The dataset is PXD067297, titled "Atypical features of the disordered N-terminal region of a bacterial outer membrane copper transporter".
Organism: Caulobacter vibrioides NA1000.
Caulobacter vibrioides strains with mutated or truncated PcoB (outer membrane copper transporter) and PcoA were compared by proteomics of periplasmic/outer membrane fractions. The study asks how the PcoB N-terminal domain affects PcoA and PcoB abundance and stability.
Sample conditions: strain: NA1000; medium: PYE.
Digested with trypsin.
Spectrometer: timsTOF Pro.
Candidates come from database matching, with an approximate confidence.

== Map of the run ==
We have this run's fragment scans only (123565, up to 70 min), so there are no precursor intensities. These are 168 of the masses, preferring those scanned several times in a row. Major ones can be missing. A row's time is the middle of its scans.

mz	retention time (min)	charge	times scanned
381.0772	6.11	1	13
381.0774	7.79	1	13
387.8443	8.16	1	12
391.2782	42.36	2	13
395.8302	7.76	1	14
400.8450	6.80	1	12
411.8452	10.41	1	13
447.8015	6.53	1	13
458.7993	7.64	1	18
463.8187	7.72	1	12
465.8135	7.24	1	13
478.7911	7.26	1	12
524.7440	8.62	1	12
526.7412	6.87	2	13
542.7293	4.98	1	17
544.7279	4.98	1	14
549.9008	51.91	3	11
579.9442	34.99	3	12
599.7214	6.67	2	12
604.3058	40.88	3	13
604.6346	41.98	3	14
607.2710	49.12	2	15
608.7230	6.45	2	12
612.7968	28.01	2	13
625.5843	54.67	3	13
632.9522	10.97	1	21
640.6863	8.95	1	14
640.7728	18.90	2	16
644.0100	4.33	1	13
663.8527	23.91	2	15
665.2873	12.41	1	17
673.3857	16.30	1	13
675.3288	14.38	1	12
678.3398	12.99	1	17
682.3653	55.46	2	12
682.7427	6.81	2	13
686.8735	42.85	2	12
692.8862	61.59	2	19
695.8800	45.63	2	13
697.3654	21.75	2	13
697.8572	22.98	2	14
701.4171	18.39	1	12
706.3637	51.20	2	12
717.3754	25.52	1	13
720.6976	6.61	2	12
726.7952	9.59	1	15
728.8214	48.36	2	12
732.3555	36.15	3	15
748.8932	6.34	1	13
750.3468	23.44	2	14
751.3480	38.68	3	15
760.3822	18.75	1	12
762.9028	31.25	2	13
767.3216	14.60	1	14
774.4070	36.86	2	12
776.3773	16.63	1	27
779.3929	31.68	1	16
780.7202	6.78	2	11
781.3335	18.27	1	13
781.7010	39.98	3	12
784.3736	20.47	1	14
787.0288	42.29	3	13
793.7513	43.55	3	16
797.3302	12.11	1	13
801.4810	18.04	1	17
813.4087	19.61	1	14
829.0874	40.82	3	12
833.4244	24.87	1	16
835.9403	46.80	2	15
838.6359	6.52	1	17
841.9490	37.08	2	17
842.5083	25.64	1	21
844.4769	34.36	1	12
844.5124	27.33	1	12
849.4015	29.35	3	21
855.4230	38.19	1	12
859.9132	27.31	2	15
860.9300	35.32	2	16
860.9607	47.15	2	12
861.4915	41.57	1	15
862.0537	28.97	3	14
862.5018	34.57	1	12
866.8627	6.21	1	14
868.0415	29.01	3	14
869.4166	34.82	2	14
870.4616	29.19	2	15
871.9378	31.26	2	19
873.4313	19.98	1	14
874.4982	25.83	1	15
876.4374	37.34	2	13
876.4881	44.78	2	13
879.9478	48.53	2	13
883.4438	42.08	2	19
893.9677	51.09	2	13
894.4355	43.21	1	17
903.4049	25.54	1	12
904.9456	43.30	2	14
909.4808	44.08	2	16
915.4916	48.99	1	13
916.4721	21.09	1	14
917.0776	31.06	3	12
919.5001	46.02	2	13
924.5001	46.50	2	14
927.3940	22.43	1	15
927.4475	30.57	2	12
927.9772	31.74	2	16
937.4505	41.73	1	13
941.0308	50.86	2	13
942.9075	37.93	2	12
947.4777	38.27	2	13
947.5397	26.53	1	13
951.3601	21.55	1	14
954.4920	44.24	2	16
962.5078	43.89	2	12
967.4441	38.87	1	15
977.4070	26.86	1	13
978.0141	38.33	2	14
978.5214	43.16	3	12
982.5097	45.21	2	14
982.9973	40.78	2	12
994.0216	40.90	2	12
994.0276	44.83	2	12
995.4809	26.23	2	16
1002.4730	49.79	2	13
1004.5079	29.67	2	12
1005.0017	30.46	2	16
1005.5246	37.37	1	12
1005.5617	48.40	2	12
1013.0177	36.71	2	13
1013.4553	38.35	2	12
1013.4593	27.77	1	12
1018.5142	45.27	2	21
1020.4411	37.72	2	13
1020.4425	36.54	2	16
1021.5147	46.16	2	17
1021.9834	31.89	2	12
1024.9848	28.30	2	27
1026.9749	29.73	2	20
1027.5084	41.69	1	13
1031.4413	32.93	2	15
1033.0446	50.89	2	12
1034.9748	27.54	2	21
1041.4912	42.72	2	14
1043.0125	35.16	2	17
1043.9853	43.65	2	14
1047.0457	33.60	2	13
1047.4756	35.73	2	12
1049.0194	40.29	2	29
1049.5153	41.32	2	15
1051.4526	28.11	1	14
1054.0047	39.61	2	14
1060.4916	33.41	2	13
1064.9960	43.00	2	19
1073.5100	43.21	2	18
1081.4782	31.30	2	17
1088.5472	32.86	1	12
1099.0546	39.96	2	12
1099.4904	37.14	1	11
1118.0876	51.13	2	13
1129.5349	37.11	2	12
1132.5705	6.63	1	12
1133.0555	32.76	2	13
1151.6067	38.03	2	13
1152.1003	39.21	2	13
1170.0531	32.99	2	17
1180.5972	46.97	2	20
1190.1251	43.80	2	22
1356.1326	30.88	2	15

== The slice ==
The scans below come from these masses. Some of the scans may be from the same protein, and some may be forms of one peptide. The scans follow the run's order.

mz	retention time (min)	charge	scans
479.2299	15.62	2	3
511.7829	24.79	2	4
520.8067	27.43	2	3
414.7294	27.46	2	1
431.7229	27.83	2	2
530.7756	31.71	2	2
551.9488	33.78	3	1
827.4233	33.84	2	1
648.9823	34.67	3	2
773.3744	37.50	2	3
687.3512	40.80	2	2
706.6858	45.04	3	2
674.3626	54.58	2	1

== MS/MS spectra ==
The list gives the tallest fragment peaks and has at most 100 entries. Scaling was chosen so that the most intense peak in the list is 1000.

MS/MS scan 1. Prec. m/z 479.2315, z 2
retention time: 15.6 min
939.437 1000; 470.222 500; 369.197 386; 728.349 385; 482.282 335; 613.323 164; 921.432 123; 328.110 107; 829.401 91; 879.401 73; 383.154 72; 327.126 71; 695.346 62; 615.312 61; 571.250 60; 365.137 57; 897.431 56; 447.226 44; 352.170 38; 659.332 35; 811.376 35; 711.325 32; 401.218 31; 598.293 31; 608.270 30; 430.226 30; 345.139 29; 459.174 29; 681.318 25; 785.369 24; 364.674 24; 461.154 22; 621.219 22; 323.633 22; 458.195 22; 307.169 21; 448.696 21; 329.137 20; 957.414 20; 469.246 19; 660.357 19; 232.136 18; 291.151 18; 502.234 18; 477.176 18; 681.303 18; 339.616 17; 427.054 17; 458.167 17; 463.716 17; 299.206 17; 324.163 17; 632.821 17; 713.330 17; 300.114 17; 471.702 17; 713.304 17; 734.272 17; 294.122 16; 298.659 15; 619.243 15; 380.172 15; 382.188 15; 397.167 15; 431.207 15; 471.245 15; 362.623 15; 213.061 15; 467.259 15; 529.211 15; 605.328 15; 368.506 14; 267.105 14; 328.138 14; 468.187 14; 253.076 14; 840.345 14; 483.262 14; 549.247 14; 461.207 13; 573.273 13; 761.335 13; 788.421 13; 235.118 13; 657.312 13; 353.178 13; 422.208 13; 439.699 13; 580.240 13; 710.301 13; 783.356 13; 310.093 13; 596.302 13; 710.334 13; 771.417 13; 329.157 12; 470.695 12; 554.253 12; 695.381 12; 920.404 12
Ranking:
- QTDMLHGR [0.99]
Source protein: Phenylalanine-4-hydroxylase (phhA, Q9A7V7)
Peaks accounted for:
y2	232.14
y5++	307.17
b3-H2O	327.13
b3-NH3	328.11
b3	345.14
y3-NH3	352.17
y6++	364.67
y3	369.20
int. MLH	382.19
b4-H2O	458.17
int. TDML	461.21
precursor-H2O++	470.22
y4	482.28
b5-H2O	571.25
y5-NH3	596.30
y5	613.32
y6-H2O	710.33
y6-NH3	711.33
y6	728.35
b7	783.36
y7-H2O	811.38
y7	829.40

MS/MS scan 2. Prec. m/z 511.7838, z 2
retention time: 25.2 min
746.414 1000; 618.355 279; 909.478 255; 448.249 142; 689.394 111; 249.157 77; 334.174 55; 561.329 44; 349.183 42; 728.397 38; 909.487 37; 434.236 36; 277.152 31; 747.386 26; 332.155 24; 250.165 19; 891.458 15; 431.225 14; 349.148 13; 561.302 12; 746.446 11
Ranking:
- IYGAGIVSSR [0.99]
Source protein: Phenylalanine-4-hydroxylase (phhA, Q9A7V7)
Peaks accounted for:
a2	249.16
b2	277.15
y3-NH3	332.16
b3	334.17
int. YGAG	349.15
y3	349.18
y4-NH3	431.23
y4	448.25
y5	561.33
y6	618.36
y7	689.39
y8-H2O	728.40
y8	746.41
y9-H2O	891.46
y9	909.48

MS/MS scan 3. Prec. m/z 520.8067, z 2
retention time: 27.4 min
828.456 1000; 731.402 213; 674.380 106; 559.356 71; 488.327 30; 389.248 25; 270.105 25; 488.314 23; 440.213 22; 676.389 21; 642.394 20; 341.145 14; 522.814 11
Ranking:
- IVPGDAVLTR [0.99]
Source protein: Phenylalanine-4-hydroxylase (phhA, Q9A7V7)
Peaks accounted for:
int. PGD	270.11
int. PGDA	341.15
y3	389.25
int. PGDAV	440.21
y4	488.31
y5	559.36
y6	674.38
y7	731.40
y8	828.46

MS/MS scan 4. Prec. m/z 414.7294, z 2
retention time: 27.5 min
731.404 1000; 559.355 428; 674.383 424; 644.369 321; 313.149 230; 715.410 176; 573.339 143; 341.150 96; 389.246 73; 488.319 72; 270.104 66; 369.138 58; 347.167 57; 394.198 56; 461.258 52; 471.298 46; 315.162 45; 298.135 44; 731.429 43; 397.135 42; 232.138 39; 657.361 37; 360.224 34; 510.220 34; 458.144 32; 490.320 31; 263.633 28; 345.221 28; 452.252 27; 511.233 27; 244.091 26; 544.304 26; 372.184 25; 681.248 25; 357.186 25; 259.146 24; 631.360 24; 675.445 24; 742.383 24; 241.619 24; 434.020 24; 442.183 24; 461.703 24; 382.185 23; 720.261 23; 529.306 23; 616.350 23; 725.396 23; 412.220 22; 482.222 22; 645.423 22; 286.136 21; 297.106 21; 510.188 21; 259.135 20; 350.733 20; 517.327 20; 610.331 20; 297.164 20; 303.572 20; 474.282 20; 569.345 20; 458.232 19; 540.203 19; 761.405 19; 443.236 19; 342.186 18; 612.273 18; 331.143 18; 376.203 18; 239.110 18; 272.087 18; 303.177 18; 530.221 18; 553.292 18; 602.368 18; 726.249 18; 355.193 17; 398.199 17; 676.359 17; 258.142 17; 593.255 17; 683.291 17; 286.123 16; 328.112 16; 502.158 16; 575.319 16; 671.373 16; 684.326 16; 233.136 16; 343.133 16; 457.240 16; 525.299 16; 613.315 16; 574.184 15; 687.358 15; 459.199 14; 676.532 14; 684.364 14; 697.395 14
Against scan 3, this peptide measures about 212.15 Da lighter. The peaks in common include scan 3's y3, y4, y5, y6 and y7.
Ranking:
- PGDAVLTR [0.99]
Source protein: Phenylalanine-4-hydroxylase (phhA, Q9A7V7)
Peaks accounted for:
int. GDA	244.09
y2-NH3	259.14
b3	270.10
a4	313.15
b4	341.15
y3	389.25
y4-NH3	471.30
y4	488.32
a6	525.30
b6	553.29
y5	559.36
y6-NH3	657.36
y6	674.38
y7	731.40

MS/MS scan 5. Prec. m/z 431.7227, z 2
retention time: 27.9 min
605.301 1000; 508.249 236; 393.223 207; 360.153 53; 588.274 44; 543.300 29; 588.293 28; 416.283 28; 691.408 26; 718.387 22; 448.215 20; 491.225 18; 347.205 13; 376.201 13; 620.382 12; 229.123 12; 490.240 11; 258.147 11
Ranking:
- SGIPDFAR [0.99]
Source protein: Phenylalanine-4-hydroxylase (phhA, Q9A7V7)
Peaks accounted for:
b3	258.15
int. PDF	360.15
y3	393.22
y4-H2O	490.24
y4-NH3	491.23
y4	508.25
y5-NH3	588.27
y5	605.30
y6	718.39

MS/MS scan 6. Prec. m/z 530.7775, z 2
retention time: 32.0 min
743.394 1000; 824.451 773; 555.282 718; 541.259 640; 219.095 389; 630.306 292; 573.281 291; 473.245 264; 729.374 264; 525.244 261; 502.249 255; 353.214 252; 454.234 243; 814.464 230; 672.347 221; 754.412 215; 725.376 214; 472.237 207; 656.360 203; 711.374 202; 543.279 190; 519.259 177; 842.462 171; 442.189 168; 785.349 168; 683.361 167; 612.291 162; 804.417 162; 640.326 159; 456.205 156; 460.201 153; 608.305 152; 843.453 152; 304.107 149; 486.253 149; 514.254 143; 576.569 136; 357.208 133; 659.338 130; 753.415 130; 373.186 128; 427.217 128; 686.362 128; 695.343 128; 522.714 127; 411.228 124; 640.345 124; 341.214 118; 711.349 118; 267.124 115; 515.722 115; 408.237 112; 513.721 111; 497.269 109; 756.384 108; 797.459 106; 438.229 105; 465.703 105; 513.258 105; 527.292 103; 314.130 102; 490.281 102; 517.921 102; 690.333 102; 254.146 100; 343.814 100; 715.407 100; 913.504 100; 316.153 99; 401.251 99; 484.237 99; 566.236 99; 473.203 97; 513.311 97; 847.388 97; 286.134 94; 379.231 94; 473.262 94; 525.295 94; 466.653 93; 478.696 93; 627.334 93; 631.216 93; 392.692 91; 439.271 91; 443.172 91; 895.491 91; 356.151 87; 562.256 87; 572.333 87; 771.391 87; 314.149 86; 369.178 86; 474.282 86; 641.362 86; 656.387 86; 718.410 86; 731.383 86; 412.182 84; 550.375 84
Ranking:
- LASVSDIGVAE [0.99]
Source protein: Phenylalanine-4-hydroxylase (phhA, Q9A7V7)
Peaks accounted for:
y2	219.10
b3-H2O	254.15
b4-H2O	353.21
b6-H2O	555.28
b6	573.28
b7	686.36
y7	690.33
b8-H2O	725.38
b8	743.39
y8-H2O	771.39
a9	814.46
b9-H2O	824.45
b9	842.46
b10-H2O	895.49
b10	913.50

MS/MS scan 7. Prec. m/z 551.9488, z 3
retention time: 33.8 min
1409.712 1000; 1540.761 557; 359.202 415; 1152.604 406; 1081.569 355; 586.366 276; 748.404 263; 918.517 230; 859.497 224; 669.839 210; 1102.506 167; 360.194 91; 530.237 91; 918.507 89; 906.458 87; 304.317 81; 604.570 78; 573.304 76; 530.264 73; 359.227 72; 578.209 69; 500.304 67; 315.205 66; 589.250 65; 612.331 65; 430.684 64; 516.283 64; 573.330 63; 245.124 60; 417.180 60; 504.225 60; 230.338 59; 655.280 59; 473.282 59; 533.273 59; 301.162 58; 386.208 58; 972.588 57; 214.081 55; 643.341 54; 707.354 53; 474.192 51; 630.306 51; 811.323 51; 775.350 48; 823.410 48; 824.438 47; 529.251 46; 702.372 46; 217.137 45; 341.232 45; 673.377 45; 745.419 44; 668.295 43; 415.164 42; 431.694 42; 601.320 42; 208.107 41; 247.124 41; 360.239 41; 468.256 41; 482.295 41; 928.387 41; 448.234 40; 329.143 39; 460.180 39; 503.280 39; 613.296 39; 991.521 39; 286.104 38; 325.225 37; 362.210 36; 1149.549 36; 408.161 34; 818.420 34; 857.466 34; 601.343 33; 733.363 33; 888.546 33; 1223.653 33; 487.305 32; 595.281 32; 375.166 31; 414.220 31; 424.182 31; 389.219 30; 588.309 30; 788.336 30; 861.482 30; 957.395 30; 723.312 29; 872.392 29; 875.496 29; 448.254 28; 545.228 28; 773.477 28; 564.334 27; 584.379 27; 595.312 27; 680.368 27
Ranking:
- IMADAAYGIFNKPSR [0.99]
Source protein: Short chain dehydrogenase (CCNA_00405, A0A0H3C4I2)
Peaks accounted for:
a2	217.14
y2-NH3	245.12
int. ADAA	329.14
y3	359.20
y4	487.31
y5	601.34
y11++	612.33
y12++	669.84
y6	748.40
b8-H2O	775.35
y7	861.48
y8	918.52
y9	1081.57
b11-H2O	1149.55
y10	1152.60
y11	1223.65
y13	1409.71
y14	1540.76

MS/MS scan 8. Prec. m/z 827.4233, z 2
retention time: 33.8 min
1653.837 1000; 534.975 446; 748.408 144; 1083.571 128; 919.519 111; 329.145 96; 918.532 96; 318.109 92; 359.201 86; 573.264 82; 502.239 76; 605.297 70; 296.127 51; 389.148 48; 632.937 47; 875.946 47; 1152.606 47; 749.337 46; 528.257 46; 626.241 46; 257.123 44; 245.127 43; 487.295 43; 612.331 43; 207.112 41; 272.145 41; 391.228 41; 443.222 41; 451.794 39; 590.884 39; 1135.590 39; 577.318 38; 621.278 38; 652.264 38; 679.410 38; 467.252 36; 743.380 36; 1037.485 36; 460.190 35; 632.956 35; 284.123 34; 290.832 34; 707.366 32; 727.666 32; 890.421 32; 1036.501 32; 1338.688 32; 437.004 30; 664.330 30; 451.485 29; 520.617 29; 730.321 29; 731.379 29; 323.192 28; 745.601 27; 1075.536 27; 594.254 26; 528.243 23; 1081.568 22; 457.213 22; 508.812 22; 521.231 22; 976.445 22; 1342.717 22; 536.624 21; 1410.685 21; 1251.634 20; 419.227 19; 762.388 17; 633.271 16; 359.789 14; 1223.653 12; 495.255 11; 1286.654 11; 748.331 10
The same neutral mass as scan 7, at another charge and at about the same time. Recurring here: scan 7's y3, y4, y6, y8, y9, y10, y11 and y11++.
Ranking:
- IMADAAYGIFNKPSR [0.99]
Source protein: Short chain dehydrogenase (CCNA_00405, A0A0H3C4I2)
Peaks accounted for:
y2-NH3	245.13
y3	359.20
y4	487.30
b5	502.24
b6	573.26
y11++	612.33
y6-NH3	731.38
y6	748.41
y8	918.53
y9	1081.57
y10-NH3	1135.59
y10	1152.61
y11	1223.65
y12	1338.69
precursor	1653.84

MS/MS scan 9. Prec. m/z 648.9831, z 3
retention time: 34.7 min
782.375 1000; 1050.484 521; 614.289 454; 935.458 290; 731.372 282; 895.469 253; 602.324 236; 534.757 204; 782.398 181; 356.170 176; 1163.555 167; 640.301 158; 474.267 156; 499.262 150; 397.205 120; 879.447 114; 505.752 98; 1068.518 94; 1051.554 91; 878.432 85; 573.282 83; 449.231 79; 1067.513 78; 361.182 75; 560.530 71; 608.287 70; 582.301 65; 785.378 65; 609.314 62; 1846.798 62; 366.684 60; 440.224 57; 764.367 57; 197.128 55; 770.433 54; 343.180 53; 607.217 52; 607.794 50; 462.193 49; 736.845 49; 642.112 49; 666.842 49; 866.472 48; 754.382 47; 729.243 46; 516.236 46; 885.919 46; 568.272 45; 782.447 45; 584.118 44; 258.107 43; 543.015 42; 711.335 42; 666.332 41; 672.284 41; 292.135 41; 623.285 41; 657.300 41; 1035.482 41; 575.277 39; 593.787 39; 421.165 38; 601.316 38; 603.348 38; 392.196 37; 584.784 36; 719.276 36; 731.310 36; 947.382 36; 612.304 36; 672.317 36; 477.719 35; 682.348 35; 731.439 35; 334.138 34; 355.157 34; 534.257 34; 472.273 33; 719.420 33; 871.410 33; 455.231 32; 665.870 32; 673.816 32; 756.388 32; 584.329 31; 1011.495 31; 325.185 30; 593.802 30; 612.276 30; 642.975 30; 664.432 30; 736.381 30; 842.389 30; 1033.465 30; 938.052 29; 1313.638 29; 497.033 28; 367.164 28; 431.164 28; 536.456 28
Ranking:
- GRGEVDPALDGFEQIDAR [0.99]
Source protein: Methyltransferase (CCNA_00227, A0A0H3C429)
Peaks accounted for:
int. EQ	258.11
int. GFE	334.14
b7++	356.17
y3	361.18
int. DPAL	397.21
y4	474.27
b5	499.26
b10++	505.75
b11++	534.26
y10-H2O++	573.28
y5	602.32
b12++	607.79
b6	614.29
precursor-H2O+++	642.98
y12++	666.33
b13++	672.32
b7	711.34
y6	731.37
a8	754.38
b8-H2O	764.37
b8	782.38
y7	878.43
b17++	885.92
b9	895.47
y8	935.46
y9-NH3	1033.47
y9	1050.48
b11	1067.51
b11 isotope	1068.52
y10	1163.56
y12-H2O	1313.64

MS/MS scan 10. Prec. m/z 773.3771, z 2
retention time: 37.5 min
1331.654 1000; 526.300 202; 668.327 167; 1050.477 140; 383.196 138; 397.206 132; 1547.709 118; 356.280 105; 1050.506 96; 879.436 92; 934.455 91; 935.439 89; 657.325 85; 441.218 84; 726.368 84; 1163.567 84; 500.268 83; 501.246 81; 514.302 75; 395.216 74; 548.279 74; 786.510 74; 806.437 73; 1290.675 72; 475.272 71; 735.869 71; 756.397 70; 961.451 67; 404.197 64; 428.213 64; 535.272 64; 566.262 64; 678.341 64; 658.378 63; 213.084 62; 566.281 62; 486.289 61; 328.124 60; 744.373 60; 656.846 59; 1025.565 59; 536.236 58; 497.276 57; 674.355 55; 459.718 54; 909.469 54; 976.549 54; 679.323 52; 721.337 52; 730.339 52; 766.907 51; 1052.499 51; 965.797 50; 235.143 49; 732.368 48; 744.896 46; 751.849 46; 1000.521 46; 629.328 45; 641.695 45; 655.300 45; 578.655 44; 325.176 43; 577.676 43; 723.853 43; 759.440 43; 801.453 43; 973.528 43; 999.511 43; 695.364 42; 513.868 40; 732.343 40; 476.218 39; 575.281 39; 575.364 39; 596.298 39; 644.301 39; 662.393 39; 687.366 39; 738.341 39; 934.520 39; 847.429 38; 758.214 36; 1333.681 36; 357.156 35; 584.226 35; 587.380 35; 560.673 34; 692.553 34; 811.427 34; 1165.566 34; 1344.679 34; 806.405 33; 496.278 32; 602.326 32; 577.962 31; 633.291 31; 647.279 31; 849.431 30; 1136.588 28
Compared with scan 9, the neutral mass is about 399.19 Da lighter. Shared peaks include scan 9's y5, y9 and y10. Moved by the same mass: scan 9's b8 to 383.20 (b4 here), b9 to 496.28 (b5 here), b11 to 668.33 (b7 here).
Ranking:
- VDPALDGFEQIDAR [0.50]
- something unlisted [0.50]
Source protein: Methyltransferase (CCNA_00227, A0A0H3C429), if the peptide is right
Peaks accounted for:
b4	383.20
int. DPAL	397.21
int. QIDA	428.21
y8-NH3++	459.72
b5	496.28
y5	602.33
y12-H2O++	657.33
b7	668.33
y13++	723.85
y9	1050.48
y10	1163.57
y12	1331.65

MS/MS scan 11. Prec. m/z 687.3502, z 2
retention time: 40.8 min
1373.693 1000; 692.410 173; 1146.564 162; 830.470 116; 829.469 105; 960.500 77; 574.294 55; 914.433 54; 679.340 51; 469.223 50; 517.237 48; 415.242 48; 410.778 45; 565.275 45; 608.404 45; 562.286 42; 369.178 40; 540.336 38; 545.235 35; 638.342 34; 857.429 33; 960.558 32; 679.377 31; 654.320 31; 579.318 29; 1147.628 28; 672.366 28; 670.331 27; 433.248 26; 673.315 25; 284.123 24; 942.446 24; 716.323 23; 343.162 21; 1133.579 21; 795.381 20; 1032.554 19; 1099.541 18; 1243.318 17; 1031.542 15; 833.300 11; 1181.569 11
Ranking:
- NIDAMHLFGVTR [0.99]
Source protein: Methyltransferase (CCNA_00227, A0A0H3C429)
Peaks accounted for:
b3	343.16
y7++	415.24
b5	545.24
y10-NH3++	565.28
y5	579.32
y6	692.41
b7	795.38
y7	829.47
b8	942.45
y8	960.50
y9	1031.54
y9 isotope	1032.55
y10	1146.56
b11-H2O	1181.57
precursor	1373.69

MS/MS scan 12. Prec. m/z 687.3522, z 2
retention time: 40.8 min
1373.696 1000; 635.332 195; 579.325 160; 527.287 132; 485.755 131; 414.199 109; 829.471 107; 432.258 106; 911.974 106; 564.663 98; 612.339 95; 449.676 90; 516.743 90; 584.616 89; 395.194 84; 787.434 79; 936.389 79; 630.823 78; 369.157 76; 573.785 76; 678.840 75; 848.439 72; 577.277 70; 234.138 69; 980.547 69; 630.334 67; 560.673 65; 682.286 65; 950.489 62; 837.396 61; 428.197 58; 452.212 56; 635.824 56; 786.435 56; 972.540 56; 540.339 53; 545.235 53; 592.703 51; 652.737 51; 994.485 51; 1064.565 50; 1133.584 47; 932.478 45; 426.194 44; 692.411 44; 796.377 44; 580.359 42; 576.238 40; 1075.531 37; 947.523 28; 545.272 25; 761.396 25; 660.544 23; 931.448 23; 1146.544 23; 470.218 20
The same precursor as scan 11 and at about the same time. The peaks in common include that scan's b5, y5, y6 and y7.
Ranking:
- NIDAMHLFGVTR [0.99]
Source protein: Methyltransferase (CCNA_00227, A0A0H3C429)
Peaks accounted for:
b4	414.20
y4	432.26
b5	545.24
y10++	573.79
y5	579.33
y11++	630.33
precursor-NH3++	678.84
b6	682.29
y6	692.41
y7	829.47
precursor	1373.70

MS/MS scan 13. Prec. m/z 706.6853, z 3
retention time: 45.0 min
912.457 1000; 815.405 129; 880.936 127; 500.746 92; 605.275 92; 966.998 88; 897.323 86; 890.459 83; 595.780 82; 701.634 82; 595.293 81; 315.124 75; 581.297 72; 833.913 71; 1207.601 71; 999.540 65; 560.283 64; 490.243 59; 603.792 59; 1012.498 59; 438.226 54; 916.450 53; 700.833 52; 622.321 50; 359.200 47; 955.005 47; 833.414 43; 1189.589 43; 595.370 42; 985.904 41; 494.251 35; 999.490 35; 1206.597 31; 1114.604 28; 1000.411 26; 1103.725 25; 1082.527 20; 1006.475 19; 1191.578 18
Ranking:
- NAENPHVLMLSPPLDMSPR [0.99]
Source protein: Short chain dehydrogenase (CCNA_00405, A0A0H3C4I2)
Peaks accounted for:
b3	315.12
y3	359.20
b8++	438.23
y4	490.24
b10++	560.28
b11-NH3++	595.29
b11++	603.79
y5	605.28
y11++	622.32
y7	815.41
y8	912.46
y17++	967.00
y9	999.49
b9	1006.48
b11-NH3	1189.59
b11	1206.60

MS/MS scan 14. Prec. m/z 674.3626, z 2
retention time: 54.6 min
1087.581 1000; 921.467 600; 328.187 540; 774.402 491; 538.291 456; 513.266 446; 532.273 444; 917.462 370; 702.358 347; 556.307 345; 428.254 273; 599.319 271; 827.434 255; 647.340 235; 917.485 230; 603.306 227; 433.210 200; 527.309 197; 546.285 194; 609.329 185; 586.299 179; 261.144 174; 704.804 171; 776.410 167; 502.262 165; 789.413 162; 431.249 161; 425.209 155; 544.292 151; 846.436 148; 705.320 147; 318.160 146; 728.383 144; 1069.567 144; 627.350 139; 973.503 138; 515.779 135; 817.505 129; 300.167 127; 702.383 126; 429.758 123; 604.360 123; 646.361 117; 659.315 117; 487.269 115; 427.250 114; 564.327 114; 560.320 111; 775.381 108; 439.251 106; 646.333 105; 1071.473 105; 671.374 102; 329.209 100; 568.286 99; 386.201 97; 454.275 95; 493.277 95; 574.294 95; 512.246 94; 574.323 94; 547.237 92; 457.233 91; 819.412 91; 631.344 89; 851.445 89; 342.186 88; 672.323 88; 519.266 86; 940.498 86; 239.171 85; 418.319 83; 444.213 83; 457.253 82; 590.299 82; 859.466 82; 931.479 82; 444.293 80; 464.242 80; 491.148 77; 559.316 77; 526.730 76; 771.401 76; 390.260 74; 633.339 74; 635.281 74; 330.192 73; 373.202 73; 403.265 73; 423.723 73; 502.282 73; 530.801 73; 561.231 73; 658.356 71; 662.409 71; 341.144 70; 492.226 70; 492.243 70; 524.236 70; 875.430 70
Ranking:
- VIDVFAGSGALGLE [0.99]
Source protein: Methyltransferase (CCNA_00227, A0A0H3C429)
Peaks accounted for:
y2	261.14
y3	318.16
b3	328.19
b4	427.25
y4	431.25
int. DVFA	433.21
y5	502.28
b5-H2O	556.31
y6	559.32
b5	574.32
b6-H2O	627.35
y7	646.33
b7	702.38
b8-H2O	771.40
y9	774.40
b8	789.41
b9	846.44
b10	917.46
y10	921.47
b12-H2O	1069.57
b12	1087.58

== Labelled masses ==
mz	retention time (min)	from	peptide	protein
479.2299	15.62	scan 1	QTDMLHGR	phhA
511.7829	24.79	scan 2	IYGAGIVSSR	phhA
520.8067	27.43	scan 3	IVPGDAVLTR	phhA
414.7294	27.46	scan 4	PGDAVLTR	phhA
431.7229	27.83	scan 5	SGIPDFAR	phhA
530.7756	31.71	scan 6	LASVSDIGVAE	phhA
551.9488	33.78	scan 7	IMADAAYGIFNKPSR	Short chain dehydrogenase (A0A0H3C4I2)
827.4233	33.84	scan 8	IMADAAYGIFNKPSR	Short chain dehydrogenase (A0A0H3C4I2)
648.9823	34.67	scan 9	GRGEVDPALDGFEQIDAR	Methyltransferase (A0A0H3C429)
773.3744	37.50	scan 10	VDPALDGFEQIDAR (uncertain)	Methyltransferase (A0A0H3C429), if the peptide is right
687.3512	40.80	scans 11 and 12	NIDAMHLFGVTR	Methyltransferase (A0A0H3C429)
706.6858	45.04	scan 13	NAENPHVLMLSPPLDMSPR	Short chain dehydrogenase (A0A0H3C4I2)
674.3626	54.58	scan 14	VIDVFAGSGALGLE	Methyltransferase (A0A0H3C429)

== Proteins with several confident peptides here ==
- Scans 1, 2, 3, 4, 5 and 6: 6 peptides of Phenylalanine-4-hydroxylase (phhA, Q9A7V7). These scans cover residues 42-49, 66-73, 187-196 and 256-276 of its 294 residues.
- Scans 7, 8 and 13: 2 peptides of Short chain dehydrogenase (CCNA_00405, A0A0H3C4I2). These scans cover residues 137-155 and 220-234 of its 285 residues.
- Scans 9, 11, 12 and 14: 3 peptides of Methyltransferase (CCNA_00227, A0A0H3C429). These scans cover residues 50-63, 88-99 and 157-174 of its 188 residues. Scan 10 may belong here too.